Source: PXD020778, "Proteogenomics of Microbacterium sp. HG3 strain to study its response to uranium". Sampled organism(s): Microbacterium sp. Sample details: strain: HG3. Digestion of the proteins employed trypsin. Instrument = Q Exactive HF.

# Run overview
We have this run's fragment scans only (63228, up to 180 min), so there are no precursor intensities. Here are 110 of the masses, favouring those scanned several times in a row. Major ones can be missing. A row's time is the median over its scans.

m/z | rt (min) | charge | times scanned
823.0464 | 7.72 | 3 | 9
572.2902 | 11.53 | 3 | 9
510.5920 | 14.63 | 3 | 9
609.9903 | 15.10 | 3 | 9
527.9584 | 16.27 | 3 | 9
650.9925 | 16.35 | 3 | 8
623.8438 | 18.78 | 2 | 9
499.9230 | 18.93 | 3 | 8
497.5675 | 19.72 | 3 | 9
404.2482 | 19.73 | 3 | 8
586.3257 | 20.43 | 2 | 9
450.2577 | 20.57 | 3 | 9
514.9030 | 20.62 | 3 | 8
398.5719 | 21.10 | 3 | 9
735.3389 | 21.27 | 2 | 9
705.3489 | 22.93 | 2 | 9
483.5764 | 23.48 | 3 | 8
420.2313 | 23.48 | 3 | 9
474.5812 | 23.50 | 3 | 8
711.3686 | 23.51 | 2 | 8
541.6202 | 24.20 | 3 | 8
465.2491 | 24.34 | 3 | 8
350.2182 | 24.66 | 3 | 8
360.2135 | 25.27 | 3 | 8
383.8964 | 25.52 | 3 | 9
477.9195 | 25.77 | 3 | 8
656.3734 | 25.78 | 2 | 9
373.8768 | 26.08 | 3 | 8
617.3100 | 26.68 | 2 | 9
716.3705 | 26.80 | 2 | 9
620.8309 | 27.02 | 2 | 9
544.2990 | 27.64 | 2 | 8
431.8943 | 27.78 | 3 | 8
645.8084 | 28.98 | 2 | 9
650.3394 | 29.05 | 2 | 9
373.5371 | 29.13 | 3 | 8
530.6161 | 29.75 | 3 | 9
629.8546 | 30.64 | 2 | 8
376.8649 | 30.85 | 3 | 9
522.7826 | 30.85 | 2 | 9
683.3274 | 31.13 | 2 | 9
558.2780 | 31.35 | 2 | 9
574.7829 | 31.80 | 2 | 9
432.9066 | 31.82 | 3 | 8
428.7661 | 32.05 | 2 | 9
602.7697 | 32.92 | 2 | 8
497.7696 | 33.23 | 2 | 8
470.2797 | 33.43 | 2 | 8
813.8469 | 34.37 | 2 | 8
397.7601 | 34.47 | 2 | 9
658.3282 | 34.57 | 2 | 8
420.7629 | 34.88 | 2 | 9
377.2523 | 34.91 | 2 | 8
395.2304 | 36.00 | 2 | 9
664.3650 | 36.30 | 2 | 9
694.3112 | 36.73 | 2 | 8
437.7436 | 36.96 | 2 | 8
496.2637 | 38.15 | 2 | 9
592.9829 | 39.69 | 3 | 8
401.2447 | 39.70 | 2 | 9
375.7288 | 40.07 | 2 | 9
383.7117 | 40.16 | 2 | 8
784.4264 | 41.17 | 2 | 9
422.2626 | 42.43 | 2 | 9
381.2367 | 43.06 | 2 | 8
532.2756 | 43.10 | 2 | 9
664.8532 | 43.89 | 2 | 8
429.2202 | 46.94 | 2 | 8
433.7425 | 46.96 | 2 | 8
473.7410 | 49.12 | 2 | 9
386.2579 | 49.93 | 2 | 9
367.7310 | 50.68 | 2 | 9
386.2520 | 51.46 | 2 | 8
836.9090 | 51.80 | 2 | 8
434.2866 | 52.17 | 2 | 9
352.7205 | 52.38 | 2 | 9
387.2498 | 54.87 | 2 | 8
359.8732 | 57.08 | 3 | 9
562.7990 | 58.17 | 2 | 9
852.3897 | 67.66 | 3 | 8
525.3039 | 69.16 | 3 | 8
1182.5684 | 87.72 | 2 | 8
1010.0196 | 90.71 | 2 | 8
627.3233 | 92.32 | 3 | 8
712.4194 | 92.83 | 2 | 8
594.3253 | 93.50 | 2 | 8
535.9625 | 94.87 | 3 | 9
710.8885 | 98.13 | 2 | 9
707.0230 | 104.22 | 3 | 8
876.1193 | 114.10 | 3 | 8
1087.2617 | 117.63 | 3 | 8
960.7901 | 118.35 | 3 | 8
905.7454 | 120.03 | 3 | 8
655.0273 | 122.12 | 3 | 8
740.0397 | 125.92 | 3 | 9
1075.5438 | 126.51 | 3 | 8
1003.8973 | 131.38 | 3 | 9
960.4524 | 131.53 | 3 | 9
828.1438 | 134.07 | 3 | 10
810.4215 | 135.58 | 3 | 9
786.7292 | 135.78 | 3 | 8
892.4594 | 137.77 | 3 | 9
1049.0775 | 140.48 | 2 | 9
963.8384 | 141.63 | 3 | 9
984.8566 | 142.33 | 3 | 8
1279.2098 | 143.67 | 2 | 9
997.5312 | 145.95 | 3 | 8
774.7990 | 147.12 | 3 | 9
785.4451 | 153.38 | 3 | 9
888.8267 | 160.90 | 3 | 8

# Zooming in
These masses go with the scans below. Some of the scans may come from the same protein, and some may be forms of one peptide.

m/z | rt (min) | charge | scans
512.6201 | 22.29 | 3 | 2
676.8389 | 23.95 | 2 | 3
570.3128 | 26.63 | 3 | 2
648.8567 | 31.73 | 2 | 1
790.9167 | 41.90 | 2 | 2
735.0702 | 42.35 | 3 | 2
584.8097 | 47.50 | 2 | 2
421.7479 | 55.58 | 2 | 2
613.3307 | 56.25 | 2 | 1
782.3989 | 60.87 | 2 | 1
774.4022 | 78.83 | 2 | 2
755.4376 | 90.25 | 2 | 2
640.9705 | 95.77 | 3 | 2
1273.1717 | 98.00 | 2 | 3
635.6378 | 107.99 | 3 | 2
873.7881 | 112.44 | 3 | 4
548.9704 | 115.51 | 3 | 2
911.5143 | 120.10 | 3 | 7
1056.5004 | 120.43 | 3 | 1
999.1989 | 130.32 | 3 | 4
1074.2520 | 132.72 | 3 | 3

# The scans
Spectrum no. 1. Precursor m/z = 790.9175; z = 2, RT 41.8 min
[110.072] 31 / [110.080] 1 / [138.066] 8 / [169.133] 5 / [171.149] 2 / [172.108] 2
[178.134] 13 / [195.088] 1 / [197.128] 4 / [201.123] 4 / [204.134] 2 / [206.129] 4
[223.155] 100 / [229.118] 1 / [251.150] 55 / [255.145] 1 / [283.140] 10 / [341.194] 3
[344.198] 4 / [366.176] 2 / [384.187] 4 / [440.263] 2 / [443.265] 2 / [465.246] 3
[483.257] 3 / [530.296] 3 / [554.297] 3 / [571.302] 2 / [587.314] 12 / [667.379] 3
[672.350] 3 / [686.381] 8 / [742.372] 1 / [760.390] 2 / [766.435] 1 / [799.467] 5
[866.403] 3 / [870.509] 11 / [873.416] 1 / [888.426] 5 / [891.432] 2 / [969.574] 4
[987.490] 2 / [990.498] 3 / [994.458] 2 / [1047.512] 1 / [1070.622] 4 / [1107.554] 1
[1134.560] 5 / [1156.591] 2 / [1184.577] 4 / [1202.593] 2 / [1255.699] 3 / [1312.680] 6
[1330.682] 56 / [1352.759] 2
Candidates:
#1 HIPVFVSETMVGHK - 0.99
Peak annotations: [(223.16, "a2"), (1330.68, "y12"), (251.15, "b2"), (110.07, "H immonium"), (1312.68, "y12-H2O"), (169.13, "int(PV-CO)"), (888.43, "y8"), (1134.56, "y10"), (197.13, "int(PV)"), (344.20, "int(PVF)"), (672.35, "y6"), (341.19, "y3"), (443.27, "int(PVFV)"), (571.30, "y5"), (987.49, "y9"), (440.26, "y4"), (195.09, "int(GH)")]
Another precursor seems to contribute: VEPGQTVAIVGPTGAGK (2+, m/z 790.93): y2 204.13, b2 229.12, y6 530.30, y7 587.31, y8 686.38, y9 799.47, y10 870.51, y11 969.57, y12 1070.62, y14 1255.70, y15 1352.76

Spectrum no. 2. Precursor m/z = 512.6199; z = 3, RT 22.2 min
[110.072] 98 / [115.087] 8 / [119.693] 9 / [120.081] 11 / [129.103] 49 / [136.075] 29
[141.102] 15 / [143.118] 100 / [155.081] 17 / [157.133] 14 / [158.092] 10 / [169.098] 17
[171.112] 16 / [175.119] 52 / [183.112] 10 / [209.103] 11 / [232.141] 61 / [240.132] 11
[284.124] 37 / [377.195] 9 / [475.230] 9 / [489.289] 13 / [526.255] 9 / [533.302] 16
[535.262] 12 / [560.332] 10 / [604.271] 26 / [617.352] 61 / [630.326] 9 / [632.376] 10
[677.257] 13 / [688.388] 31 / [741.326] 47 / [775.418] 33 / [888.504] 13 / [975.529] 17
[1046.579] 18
Candidates:
#1 IPAAHASLSAGAWKR - 0.98
Peak annotations: [(110.07, "H immonium"), (617.35, "y5"), (175.12, "y1"), (775.42, "y7"), (688.39, "y6"), (1046.58, "y10"), (975.53, "y9"), (888.50, "y8"), (489.29, "y3"), (535.26, "int(PAAHAS)"), (240.13, "int(PAA)"), (158.09, "y1-NH3"), (560.33, "y4"), (630.33, "b7-H2O"), (377.20, "int(PAAH)")]

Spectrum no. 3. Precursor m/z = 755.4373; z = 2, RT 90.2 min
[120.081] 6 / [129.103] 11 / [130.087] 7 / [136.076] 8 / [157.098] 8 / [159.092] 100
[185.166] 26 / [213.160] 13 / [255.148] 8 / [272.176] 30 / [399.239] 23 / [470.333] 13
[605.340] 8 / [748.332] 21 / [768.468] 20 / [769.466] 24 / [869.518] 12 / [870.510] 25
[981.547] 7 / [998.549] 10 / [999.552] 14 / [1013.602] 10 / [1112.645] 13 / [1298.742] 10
Candidates:
#1 IVWLETPSNPLLK - 0.99
Peak annotations: [(159.09, "W immonium"), (185.17, "a2"), (399.24, "b3"), (768.47, "y7"), (213.16, "b2"), (470.33, "y4"), (869.52, "y8"), (129.10, "y1-H2O"), (998.55, "y9"), (130.09, "y1-NH3")]

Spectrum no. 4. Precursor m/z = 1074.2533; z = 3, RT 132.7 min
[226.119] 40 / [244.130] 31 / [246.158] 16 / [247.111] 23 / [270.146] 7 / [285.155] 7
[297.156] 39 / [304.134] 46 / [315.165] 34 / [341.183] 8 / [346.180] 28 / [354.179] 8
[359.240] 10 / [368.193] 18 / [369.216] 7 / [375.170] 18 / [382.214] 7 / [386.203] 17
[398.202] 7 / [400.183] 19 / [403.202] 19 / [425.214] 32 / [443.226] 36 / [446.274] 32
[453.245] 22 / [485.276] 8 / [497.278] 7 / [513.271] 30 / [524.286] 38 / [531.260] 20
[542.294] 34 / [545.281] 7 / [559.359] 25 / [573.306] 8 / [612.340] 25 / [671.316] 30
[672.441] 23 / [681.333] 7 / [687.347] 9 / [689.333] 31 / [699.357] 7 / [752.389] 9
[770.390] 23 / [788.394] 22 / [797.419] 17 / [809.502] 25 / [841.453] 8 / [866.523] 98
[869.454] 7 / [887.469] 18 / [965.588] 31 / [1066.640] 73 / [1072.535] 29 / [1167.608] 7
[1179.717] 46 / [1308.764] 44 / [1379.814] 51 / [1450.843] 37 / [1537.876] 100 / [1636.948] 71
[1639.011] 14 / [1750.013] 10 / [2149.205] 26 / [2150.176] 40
Candidates:
#1 AATAAGVM(ox)VVNAPTSNIVSAAELTVGHILSLAR - 0.99
Peak annotations: [(1537.88, "y15"), (866.52, "y8"), (1066.64, "y10"), (1636.95, "y16"), (1379.81, "y13"), (1179.72, "y11"), (304.13, "int(GVM(ox))"), (1308.76, "y12"), (226.12, "b3-H2O"), (297.16, "b4-H2O"), (524.29, "b7-H2O"), (1450.84, "y14"), (443.23, "b6"), (315.17, "b4"), (542.29, "b7"), (446.27, "y4"), (425.21, "b6-H2O"), (689.33, "b8"), (965.59, "y9"), (244.13, "b3"), (671.32, "b8-H2O"), (513.27, "int(PTSNI)"), (1072.54, "b12"), (346.18, "int(VM(ox)V)"), (2149.21, "y21"), (809.50, "y7"), (559.36, "y5"), (612.34, "int(PTSNIV)"), (247.11, "int(VM(ox))"), (770.39, "b9-H2O"), (672.44, "y6"), (788.39, "b9"), (403.20, "int(GVM(ox)V)"), (400.18, "int(PTSN)"), (887.47, "b10"), (368.19, "b5-H2O"), (375.17, "int(AGVM(ox))"), (386.20, "b5"), (246.16, "y2"), (1750.01, "y17"), (359.24, "y3"), (270.15, "int(APT)"), (285.16, "int(VNA)"), (869.45, "b10-H2O")]

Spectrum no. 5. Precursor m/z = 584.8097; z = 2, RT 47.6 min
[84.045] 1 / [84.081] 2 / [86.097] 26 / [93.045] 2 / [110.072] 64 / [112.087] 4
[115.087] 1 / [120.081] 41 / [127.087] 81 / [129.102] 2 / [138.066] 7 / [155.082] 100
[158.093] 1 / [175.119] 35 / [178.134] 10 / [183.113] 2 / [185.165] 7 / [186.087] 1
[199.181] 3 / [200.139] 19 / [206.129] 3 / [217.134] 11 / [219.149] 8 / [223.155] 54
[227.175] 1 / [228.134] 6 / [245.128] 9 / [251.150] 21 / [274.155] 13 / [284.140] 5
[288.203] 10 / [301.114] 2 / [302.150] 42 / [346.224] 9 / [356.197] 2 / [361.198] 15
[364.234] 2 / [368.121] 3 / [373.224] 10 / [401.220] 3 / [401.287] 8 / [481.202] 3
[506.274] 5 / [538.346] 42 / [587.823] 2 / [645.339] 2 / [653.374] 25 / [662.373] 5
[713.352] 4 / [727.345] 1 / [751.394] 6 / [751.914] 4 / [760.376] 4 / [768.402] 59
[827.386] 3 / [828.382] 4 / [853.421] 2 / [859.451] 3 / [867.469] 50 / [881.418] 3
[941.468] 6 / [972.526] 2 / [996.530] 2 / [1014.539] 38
Candidates:
#1 GPFVDDHLLR - 0.99
Peak annotations: [(155.08, "b2"), (127.09, "a2"), (110.07, "H immonium"), (768.40, "y6"), (223.16, "int(HL-CO)"), (867.47, "y7"), (538.35, "y4"), (302.15, "b3"), (120.08, "F immonium"), (1014.54, "y8"), (175.12, "y1"), (86.10, "L/I immonium"), (653.37, "y5"), (251.15, "int(HL)"), (274.16, "a3"), (217.13, "int(PF-CO)"), (288.20, "y2"), (373.22, "a4"), (245.13, "int(PF)"), (401.29, "y3"), (284.14, "b3-H2O"), (112.09, "R-NH3 immonium"), (199.18, "int(LL-CO)"), (481.20, "int(DDHL)"), (401.22, "b4"), (368.12, "int(DDH)"), (881.42, "b8"), (996.53, "y8-H2O"), (364.23, "int(HLL)"), (853.42, "a8"), (227.18, "int(LL)"), (158.09, "y1-NH3")]

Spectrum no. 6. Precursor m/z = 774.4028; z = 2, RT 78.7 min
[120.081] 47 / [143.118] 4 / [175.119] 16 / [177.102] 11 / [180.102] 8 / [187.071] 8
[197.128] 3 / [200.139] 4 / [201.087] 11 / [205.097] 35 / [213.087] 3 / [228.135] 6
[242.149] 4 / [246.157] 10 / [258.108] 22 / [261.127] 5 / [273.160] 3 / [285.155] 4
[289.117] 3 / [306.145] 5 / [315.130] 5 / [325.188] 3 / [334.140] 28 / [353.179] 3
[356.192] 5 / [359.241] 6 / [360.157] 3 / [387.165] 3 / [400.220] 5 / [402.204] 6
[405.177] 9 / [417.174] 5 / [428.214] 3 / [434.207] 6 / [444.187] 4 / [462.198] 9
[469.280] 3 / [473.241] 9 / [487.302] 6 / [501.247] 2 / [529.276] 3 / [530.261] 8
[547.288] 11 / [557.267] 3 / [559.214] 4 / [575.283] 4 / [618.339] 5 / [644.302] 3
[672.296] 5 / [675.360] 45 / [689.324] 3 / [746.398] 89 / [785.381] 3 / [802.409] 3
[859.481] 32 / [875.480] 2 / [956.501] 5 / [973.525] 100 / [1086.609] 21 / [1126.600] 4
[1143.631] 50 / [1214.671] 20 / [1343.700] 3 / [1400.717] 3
Candidates:
#1 FGEAGINIAGMQIAR - 0.99
Peak annotations: [(973.53, "y9"), (746.40, "y7"), (1143.63, "y11"), (120.08, "F immonium"), (675.36, "y6"), (205.10, "b2"), (859.48, "y8"), (334.14, "b3"), (258.11, "int(GEA)"), (1086.61, "y10"), (1214.67, "y12"), (175.12, "y1"), (547.29, "a6"), (177.10, "a2"), (201.09, "int(EA)"), (246.16, "y2"), (462.20, "b5"), (405.18, "b4"), (187.07, "int(GE)"), (487.30, "y4"), (228.14, "int(IN)"), (434.21, "a5"), (359.24, "y3"), (618.34, "y5"), (672.30, "b7-NH3"), (315.13, "int(GEAG)"), (956.50, "y9-NH3"), (306.15, "a3"), (356.19, "int(AGIN)"), (444.19, "b5-H2O"), (575.28, "b6"), (285.16, "int(GIN)"), (1126.60, "y11-NH3"), (200.14, "int(IN-CO)"), (242.15, "int(QI)"), (387.17, "b4-H2O"), (689.32, "b7"), (802.41, "b8"), (557.27, "b6-H2O"), (785.38, "b8-NH3"), (1343.70, "y13")]

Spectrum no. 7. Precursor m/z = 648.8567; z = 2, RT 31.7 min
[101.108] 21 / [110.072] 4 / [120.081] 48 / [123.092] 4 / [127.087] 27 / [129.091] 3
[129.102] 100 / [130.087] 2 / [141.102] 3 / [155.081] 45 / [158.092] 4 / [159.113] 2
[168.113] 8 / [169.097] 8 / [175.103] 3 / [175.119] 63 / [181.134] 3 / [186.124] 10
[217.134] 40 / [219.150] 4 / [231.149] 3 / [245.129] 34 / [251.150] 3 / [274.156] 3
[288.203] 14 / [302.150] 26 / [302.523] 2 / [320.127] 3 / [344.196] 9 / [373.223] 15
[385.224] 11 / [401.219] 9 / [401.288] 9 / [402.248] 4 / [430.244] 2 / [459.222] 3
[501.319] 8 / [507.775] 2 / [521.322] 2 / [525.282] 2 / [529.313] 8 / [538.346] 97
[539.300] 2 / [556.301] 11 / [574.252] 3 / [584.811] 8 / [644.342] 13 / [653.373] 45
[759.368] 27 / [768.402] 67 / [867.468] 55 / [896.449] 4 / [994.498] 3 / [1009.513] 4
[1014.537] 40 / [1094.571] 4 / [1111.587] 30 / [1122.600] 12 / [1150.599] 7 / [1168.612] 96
Relative to scan 5, this peptide measures about 128.09 Da heavier. Shared peaks include scan 5's y1, y2, y3, y4, y5, y6, y7 and y8. Moved by the same mass: scan 5's b3 to 430.24 (b4 here), b4 to 529.31 (b5 here), b8 to 1009.51 (b9 here).
Candidates:
#1 KGPFVDDHLLR - 0.99
Peak annotations: [(538.35, "y4"), (1168.61, "y10"), (768.40, "y6"), (175.12, "y1"), (867.47, "y7"), (120.08, "F immonium"), (155.08, "int(GP)"), (653.37, "y5"), (1014.54, "y8"), (217.13, "int(PF-CO)"), (245.13, "int(PF)"), (1111.59, "y9"), (127.09, "int(GP-CO)"), (759.37, "b7"), (302.15, "int(GPF)"), (101.11, "a1"), (288.20, "y2"), (644.34, "b6"), (1122.60, "b10"), (556.30, "y9^2+"), (186.12, "b2"), (401.29, "y3"), (344.20, "int(PFV)"), (401.22, "int(GPFV)"), (529.31, "b5"), (584.81, "y10^2+"), (168.11, "b2-H2O"), (501.32, "a5"), (169.10, "b2-NH3"), (1150.60, "y10-H2O"), (110.07, "H immonium"), (402.25, "a4"), (1094.57, "y9-NH3"), (158.09, "y1-NH3"), (1009.51, "b9"), (459.22, "int(PFVD)"), (574.25, "int(PFVDD)"), (251.15, "int(HL)"), (507.78, "y8^2+"), (430.24, "b4"), (521.32, "y4-NH3")]

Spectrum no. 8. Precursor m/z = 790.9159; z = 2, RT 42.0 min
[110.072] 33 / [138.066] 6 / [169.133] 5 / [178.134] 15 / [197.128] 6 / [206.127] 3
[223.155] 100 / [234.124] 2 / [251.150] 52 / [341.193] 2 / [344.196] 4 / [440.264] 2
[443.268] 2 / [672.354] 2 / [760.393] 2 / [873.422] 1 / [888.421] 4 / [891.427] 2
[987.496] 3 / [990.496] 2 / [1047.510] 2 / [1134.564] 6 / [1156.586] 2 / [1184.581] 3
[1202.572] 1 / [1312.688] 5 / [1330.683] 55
The same precursor as scan 1 and at about the same time. Shared peaks include that scan's b2, y3, y4, y6, y8, y9, y10 and y12.
Candidates:
#1 HIPVFVSETMVGHK - 0.99
Peak annotations: [(223.16, "a2"), (1330.68, "y12"), (251.15, "b2"), (110.07, "H immonium"), (197.13, "int(PV)"), (1134.56, "y10"), (169.13, "int(PV-CO)"), (1312.69, "y12-H2O"), (888.42, "y8"), (344.20, "int(PVF)"), (987.50, "y9"), (672.35, "y6"), (440.26, "y4"), (341.19, "y3"), (443.27, "int(PVFV)")]

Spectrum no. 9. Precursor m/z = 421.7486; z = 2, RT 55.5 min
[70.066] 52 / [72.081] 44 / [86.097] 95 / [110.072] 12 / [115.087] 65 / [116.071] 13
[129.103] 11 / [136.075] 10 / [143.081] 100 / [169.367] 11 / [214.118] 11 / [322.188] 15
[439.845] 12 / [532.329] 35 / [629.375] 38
Candidates:
#1 AAAPFRLP - 0.99
Peak annotations: [(143.08, "b2"), (86.10, "L/I immonium"), (115.09, "a2"), (70.07, "P immonium"), (629.38, "y5"), (532.33, "y4"), (116.07, "y1"), (214.12, "b3")]

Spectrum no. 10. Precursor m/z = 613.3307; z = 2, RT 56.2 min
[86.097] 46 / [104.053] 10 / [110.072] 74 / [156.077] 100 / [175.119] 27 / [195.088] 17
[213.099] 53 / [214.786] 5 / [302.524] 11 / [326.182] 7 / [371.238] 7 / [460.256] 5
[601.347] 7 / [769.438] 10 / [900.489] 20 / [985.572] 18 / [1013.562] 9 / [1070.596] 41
Candidates:
#1 RSMIIPAMLGH - 0.99
Peak annotations: [(156.08, "y1"), (110.07, "H immonium"), (213.10, "y2"), (86.10, "L/I immonium"), (1070.60, "b10"), (900.49, "b8"), (985.57, "a9"), (195.09, "y2-H2O"), (104.05, "M immonium"), (769.44, "b7"), (1013.56, "b9"), (601.35, "b5"), (326.18, "y3")]

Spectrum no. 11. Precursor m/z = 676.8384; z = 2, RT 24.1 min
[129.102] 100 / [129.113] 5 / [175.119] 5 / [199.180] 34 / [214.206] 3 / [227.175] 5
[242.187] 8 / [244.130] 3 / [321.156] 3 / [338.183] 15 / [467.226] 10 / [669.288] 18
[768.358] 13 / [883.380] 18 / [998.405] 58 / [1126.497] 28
Candidates:
#1 LLKDDVSDEYR - 0.50
#2 LIKDDVSDEYR - 0.50
The sequence fits with Ile and with Leu.
Peak annotations for the first candidate: [(998.41, "y8"), (199.18, "a2"), (1126.50, "y9"), (669.29, "y5"), (883.38, "y7"), (338.18, "y2"), (768.36, "y6"), (467.23, "y3"), (242.19, "int(LK)"), (227.18, "b2"), (129.11, "R immonium"), (175.12, "y1"), (321.16, "y2-NH3"), (244.13, "int(KD)")]

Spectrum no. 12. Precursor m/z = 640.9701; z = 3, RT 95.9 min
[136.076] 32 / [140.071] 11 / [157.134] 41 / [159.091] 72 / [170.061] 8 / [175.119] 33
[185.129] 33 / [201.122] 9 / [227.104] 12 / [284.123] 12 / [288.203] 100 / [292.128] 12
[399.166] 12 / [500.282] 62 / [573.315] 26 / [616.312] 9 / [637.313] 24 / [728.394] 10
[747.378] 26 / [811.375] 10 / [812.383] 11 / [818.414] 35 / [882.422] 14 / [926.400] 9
Candidates:
#1 ETWFYQAIASSPAM(ox)FR - 0.90
Peak annotations: [(159.09, "W immonium"), (818.41, "y8-CH4SO"), (175.12, "y1"), (136.08, "Y immonium"), (573.32, "y5-CH4SO"), (747.38, "y7-CH4SO"), (637.31, "y5"), (882.42, "y8"), (399.17, "b3-H2O"), (811.38, "y7"), (926.40, "b7")]

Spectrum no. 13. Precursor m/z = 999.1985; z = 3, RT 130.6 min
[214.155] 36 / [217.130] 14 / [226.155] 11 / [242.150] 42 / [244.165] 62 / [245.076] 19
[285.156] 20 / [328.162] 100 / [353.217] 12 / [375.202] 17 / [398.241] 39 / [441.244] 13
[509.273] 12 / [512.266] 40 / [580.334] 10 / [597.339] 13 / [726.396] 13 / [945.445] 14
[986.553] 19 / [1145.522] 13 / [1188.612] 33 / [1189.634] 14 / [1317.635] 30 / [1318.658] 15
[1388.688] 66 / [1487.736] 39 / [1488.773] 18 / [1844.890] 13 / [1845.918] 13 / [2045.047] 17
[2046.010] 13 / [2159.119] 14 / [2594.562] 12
Candidates:
#1 AQQLGVQLLSLDELVAESDFLTIHMPK - 0.99
Peak annotations: [(328.16, "b3"), (1388.69, "y12"), (244.17, "y2"), (242.15, "int(QL)"), (512.27, "y4"), (398.24, "int(QLGV)"), (1487.74, "y13"), (214.16, "int(QL-CO)"), (1188.61, "y10"), (1317.64, "y11"), (285.16, "int(GVQ)"), (245.08, "int(DE)"), (986.55, "y8"), (375.20, "y3"), (2045.05, "y18"), (1844.89, "y16"), (726.40, "y6"), (441.24, "b4"), (597.34, "b6"), (226.16, "y2-H2O")]

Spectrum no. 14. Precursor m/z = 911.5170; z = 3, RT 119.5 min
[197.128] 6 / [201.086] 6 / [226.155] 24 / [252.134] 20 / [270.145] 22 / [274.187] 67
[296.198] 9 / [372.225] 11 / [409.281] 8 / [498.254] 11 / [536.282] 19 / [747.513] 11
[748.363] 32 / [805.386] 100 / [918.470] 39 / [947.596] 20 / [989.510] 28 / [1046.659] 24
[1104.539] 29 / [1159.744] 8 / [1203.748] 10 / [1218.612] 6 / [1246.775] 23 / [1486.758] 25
Candidates:
#1 PKPVVLIAEVLSPATIDALGPDFDVR - 0.99
Peak annotations: [(805.39, "y7"), (274.19, "y2"), (918.47, "y8"), (748.36, "y6"), (1104.54, "y10"), (989.51, "y9"), (1486.76, "y14"), (1046.66, "b10"), (226.16, "b2"), (1246.78, "b12"), (270.15, "int(PAT)"), (252.13, "int(PAT-H2O)"), (947.60, "b9"), (536.28, "y4"), (747.51, "b7"), (498.25, "int(PATID)"), (296.20, "int(PVV)"), (1159.74, "b11"), (409.28, "int(PVVL)"), (197.13, "int(PV)"), (201.09, "int(AE)")]

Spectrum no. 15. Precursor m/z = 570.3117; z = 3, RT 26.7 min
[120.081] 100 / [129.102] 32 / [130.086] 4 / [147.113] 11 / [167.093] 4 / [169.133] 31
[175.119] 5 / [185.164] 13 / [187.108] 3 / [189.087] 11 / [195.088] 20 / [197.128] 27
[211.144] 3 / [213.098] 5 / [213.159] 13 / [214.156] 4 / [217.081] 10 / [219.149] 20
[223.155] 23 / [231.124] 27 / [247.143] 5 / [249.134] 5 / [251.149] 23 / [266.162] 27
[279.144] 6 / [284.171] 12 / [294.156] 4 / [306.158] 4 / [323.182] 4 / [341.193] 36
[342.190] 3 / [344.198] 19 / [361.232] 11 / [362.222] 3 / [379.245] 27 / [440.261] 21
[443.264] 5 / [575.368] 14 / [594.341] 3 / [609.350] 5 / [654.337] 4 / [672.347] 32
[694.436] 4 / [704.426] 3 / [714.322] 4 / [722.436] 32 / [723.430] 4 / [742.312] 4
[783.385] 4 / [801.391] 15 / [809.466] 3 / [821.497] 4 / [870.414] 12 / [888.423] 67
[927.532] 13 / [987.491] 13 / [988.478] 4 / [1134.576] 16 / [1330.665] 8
Against scan 1, this peptide measures about 128.09 Da heavier. Shared peaks include scan 1's y3, y4, y6, y8, y9 and y12. Moved by the same mass: scan 1's b2 to 379.25 (b3 here).
Candidates:
#1 KHIPVFVSETMVGHK - 0.99
Peak annotations: [(120.08, "F immonium"), (888.42, "y8"), (341.19, "y3"), (672.35, "y6"), (129.10, "y1-H2O"), (722.44, "b6"), (169.13, "int(PV-CO)"), (379.25, "b3"), (266.16, "b2"), (197.13, "int(PV)"), (251.15, "int(HI)"), (223.16, "int(HI-CO)"), (440.26, "y4"), (195.09, "int(GH)"), (219.15, "int(VF-CO)"), (344.20, "int(PVF)"), (801.39, "y7"), (575.37, "b5"), (987.49, "y9"), (284.17, "y2"), (870.41, "y8-H2O"), (147.11, "y1"), (189.09, "int(SE-CO)"), (361.23, "b3-H2O"), (217.08, "int(SE)"), (1330.67, "y12"), (443.26, "int(PVFV)"), (247.14, "int(VF)"), (249.13, "b2-NH3"), (654.34, "y6-H2O"), (783.39, "y7-H2O"), (323.18, "y3-H2O"), (821.50, "b7"), (294.16, "int(VGH)"), (130.09, "y1-NH3"), (694.44, "a6"), (167.09, "int(GH-CO)"), (704.43, "b6-H2O"), (187.11, "int(VS)"), (211.14, "int(IP)"), (362.22, "b3-NH3")]

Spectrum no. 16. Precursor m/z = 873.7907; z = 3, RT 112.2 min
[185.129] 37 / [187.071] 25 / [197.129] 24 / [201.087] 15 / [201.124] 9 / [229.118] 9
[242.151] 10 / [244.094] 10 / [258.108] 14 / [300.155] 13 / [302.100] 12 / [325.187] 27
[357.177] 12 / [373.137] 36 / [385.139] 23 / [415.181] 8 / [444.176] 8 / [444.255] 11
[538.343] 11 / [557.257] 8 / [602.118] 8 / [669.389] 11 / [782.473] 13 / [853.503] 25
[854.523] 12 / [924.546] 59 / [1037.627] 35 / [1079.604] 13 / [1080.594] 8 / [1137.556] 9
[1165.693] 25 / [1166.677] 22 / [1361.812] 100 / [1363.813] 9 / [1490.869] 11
Candidates:
#1 ALDGEAVDESAAEPVQLAALMHLLR - 0.50
#2 ALDGEAVEESAGEPVQLAALMHLLR - 0.40
Different peptides fit this precursor.
Peak annotations for the first candidate: [(1361.81, "y12"), (924.55, "y8"), (185.13, "b2"), (373.14, "int(DGEA)"), (1037.63, "y9"), (325.19, "int(PVQ)"), (187.07, "int(GE)"), (853.50, "y7"), (1165.69, "y10"), (197.13, "int(PV)"), (201.09, "int(EA)"), (258.11, "int(GEA)"), (300.16, "b3"), (782.47, "y6"), (357.18, "b4"), (302.10, "int(DGE)"), (538.34, "y4"), (669.39, "y5"), (1490.87, "y13"), (242.15, "int(QL)"), (201.12, "int(LD-CO)"), (229.12, "int(LD)"), (415.18, "int(LDGE)"), (557.26, "b6")]

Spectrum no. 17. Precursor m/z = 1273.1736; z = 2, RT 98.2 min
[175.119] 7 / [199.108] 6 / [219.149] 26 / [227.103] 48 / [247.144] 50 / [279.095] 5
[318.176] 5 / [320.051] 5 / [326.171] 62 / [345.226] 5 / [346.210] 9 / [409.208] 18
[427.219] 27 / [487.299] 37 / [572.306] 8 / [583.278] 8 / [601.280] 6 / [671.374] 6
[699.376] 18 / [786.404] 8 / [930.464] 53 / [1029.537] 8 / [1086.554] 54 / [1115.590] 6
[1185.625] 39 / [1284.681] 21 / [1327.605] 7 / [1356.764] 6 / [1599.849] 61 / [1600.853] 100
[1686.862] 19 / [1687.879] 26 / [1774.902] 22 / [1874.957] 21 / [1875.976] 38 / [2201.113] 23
Candidates:
#1 VFVPEVTSSPFAVVGVGSSPDAAAVR - 0.99
Peak annotations: [(1600.85, "y17 isotope"), (326.17, "int(VPE)"), (1599.85, "y17"), (1086.55, "y12"), (930.46, "y10"), (247.14, "b2"), (227.10, "int(PE)"), (1185.63, "y13"), (1875.98, "y20 isotope"), (487.30, "y5"), (427.22, "int(PEVT)"), (1687.88, "y18 isotope"), (219.15, "a2"), (2201.11, "b23"), (1874.96, "y20"), (1284.68, "y14"), (1686.86, "y18"), (699.38, "y7"), (346.21, "b3"), (1029.54, "y11"), (572.31, "b5"), (786.40, "y8"), (175.12, "y1"), (601.28, "int(PEVTSS)"), (671.37, "b6"), (199.11, "int(PE-CO)"), (345.23, "y3")]

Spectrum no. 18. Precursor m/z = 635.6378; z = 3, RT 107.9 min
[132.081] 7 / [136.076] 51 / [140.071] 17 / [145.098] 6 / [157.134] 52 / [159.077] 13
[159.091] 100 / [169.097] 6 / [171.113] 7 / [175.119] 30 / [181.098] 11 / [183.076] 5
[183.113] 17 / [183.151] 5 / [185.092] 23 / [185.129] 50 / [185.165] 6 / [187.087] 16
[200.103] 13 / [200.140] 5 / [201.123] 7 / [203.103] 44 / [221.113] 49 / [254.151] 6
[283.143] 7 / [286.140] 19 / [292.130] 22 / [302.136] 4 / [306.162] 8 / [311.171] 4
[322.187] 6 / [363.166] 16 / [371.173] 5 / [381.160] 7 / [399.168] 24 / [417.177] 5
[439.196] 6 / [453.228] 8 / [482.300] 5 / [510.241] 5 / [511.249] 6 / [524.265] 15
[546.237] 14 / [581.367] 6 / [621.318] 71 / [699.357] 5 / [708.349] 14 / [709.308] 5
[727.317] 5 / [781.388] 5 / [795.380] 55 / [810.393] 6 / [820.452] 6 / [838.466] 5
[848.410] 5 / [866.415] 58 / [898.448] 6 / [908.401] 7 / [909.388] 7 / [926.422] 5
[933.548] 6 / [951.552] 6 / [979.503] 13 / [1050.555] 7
Compared with scan 12, the neutral mass is about 16.00 Da lighter. Shared peaks include that scan's y1. Moved by the same mass: scan 12's y5 to 621.32, y7 to 795.38, y8 to 866.42.
Candidates:
#1 ETWFYQAIASSPAMFR - 0.99
Peak annotations: [(159.09, "W immonium"), (621.32, "y5"), (866.42, "y8"), (795.38, "y7"), (157.13, "int(AI-CO)"), (136.08, "Y immonium"), (185.13, "int(AI)"), (203.10, "a2"), (175.12, "y1"), (399.17, "b3-H2O"), (185.09, "int(SP)"), (292.13, "int(YQ)"), (363.17, "int(YQA)"), (524.27, "y4"), (546.24, "b4-H2O"), (708.35, "y6"), (979.50, "y9"), (159.08, "int(AS)"), (200.10, "int(QA)"), (453.23, "y3"), (908.40, "b7-H2O"), (909.39, "b7-NH3"), (439.20, "int(FYQ)"), (169.10, "int(PA)"), (322.19, "y2"), (727.32, "b5"), (417.18, "b3"), (848.41, "y8-H2O")]

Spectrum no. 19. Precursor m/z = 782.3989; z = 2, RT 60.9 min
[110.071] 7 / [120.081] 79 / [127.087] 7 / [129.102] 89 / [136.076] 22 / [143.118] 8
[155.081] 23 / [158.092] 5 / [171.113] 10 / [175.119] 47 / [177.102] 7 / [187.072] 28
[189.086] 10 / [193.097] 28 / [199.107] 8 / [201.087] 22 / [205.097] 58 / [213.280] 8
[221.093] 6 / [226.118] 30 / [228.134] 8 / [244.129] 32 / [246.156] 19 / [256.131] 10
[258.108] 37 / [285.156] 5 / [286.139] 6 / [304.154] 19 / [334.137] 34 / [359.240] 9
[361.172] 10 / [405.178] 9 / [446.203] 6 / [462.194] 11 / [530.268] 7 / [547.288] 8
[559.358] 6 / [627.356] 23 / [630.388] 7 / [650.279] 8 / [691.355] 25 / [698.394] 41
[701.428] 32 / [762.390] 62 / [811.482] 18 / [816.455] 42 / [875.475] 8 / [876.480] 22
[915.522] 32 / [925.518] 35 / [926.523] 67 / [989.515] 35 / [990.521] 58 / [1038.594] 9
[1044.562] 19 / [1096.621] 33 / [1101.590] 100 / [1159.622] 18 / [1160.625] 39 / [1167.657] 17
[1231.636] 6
Relative to scan 6, the neutral mass is about 15.99 Da heavier. Recurring here: that scan's b2, b3, b4, b5, y1, y2 and y3. Moved by the same mass: scan 6's y6 to 691.36, y7 to 762.39, y8 to 875.48, y9 to 989.52, y11 to 1159.62.
Candidates:
#1 FGEAGINIAGM(ox)QIAR - 0.99
Peak annotations: [(120.08, "F immonium"), (762.39, "y7"), (205.10, "b2"), (175.12, "y1"), (698.39, "y7-CH4SO"), (258.11, "int(GEA)"), (989.52, "y9"), (925.52, "y9-CH4SO"), (334.14, "b3"), (691.36, "y6"), (627.36, "y6-CH4SO"), (246.16, "y2"), (1159.62, "y11"), (811.48, "y8-CH4SO"), (462.19, "b5"), (359.24, "y3"), (405.18, "b4"), (875.48, "y8"), (177.10, "a2"), (446.20, "int(GM(ox)QI)"), (285.16, "int(GIN)"), (158.09, "y1-NH3")]
Another precursor seems to contribute: GYDKGEVDAALSALR (2+, m/z 782.90): b2 221.09, y5 559.36, y6 630.39, b6 650.28, y7 701.43, y8 816.46, y9 915.52, y10 1044.56, y11 1101.59

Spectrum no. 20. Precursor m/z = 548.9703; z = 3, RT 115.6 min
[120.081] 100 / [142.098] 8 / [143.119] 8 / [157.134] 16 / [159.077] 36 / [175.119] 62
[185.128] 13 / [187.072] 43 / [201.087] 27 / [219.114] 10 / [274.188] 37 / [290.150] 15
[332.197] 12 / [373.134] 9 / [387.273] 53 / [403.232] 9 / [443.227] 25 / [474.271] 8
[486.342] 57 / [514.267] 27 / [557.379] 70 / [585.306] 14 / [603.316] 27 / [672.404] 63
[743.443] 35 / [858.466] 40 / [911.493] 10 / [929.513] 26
Candidates:
#1 EALFAALADADAVLVR - 0.99
Peak annotations: [(120.08, "F immonium"), (557.38, "y5"), (672.40, "y6"), (175.12, "y1"), (486.34, "y4"), (387.27, "y3"), (187.07, "int(AD)"), (858.47, "y8"), (274.19, "y2"), (159.08, "int(AD-CO)"), (743.44, "y7"), (201.09, "b2"), (514.27, "b5-H2O"), (603.32, "b6"), (929.51, "y9"), (443.23, "b4-H2O"), (157.13, "int(AL-CO)"), (290.15, "int(FAA)"), (585.31, "b6-H2O"), (185.13, "int(AL)"), (332.20, "int(ALF)"), (911.49, "y9-H2O"), (219.11, "int(FA)"), (373.13, "int(ADAD)"), (403.23, "int(ALFA)")]

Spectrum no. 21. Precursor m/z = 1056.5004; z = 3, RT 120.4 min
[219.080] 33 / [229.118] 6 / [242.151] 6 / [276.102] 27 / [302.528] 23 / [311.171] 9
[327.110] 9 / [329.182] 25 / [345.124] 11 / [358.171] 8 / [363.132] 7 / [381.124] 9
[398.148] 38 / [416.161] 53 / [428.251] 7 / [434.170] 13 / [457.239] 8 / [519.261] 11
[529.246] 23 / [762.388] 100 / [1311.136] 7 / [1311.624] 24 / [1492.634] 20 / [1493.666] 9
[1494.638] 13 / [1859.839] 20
Candidates:
#1 SMGSALGTDDGWQTVWSLLERDPASNAFR - 0.60
Peak annotations: [(762.39, "y7"), (416.16, "b5-H2O"), (219.08, "b2"), (276.10, "b3"), (329.18, "int(QTV)"), (529.25, "b6-H2O"), (434.17, "b5"), (345.12, "b4-H2O"), (311.17, "int(QTV-H2O)"), (363.13, "b4"), (1311.14, "y23^2+"), (242.15, "int(ALG)")]

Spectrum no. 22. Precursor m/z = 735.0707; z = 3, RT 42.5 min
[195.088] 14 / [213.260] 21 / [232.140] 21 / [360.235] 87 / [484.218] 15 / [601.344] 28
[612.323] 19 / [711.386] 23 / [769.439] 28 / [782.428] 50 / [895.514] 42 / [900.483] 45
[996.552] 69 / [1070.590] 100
Compared with scan 10, the neutral mass is about 977.54 Da heavier. Shared peaks include that scan's b5, b7, b8 and b10.
Candidates:
#1 RSMIIPAMLGHTIAVHDGRK - 0.99
Peak annotations: [(1070.59, "b10"), (360.24, "y3"), (996.55, "y9"), (782.43, "y7"), (900.48, "b8"), (895.51, "y8"), (601.34, "b5"), (769.44, "b7"), (711.39, "y6"), (612.32, "y5"), (195.09, "int(GH)")]

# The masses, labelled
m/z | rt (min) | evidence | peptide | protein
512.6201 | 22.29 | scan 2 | IPAAHASLSAGAWKR | serA
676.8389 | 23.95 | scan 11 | LLKDDVSDEYR (I or L uncertain) | serA
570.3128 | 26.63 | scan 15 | KHIPVFVSETMVGHK | rpsS
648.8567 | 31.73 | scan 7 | KGPFVDDHLLR | rpsS
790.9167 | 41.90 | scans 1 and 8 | HIPVFVSETMVGHK | rpsS
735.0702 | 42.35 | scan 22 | RSMIIPAMLGHTIAVHDGRK | rpsS
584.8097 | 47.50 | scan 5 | GPFVDDHLLR | rpsS
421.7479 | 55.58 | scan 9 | AAAPFRLP | FAD-dependent oxidoreductase (A0AAD3X357)
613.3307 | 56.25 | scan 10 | RSMIIPAMLGH | rpsS
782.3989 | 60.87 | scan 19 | FGEAGINIAGM(ox)QIAR | serA
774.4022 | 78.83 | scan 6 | FGEAGINIAGMQIAR | serA
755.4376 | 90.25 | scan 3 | IVWLETPSNPLLK | -
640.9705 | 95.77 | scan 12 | ETWFYQAIASSPAM(ox)FR | -
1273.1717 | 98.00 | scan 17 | VFVPEVTSSPFAVVGVGSSPDAAAVR | -
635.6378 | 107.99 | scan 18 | ETWFYQAIASSPAMFR | -
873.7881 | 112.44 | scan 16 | ALDGEAVDESAAEPVQLAALMHLLR (uncertain) | -
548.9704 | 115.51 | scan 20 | EALFAALADADAVLVR | serA
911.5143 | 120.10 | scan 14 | PKPVVLIAEVLSPATIDALGPDFDVR | serA
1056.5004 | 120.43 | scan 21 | SMGSALGTDDGWQTVWSLLERDPASNAFR (uncertain) | -
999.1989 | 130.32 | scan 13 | AQQLGVQLLSLDELVAESDFLTIHMPK | serA
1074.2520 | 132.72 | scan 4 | AATAAGVM(ox)VVNAPTSNIVSAAELTVGHILSLAR | serA

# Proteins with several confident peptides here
- Scans 1, 5, 7, 8, 10, 15 and 22: 6 peptides of 30S ribosomal protein S19 (rpsS, A0ACD4B4A0, Microbacterium maritypicum). These scans cover residues 7-17 and 37-70 of its 93 residues.
- Scans 2, 4, 6, 11, 13, 14, 19 and 20: 7 peptides of Phosphoglycerate dehydrogenase (serA, A0ACD4B1K4, Microbacterium maritypicum). These scans cover residues 2-27, 35-50, 83-115, 117-131, 179-205, 403-413 and 478-492 of its 534 residues.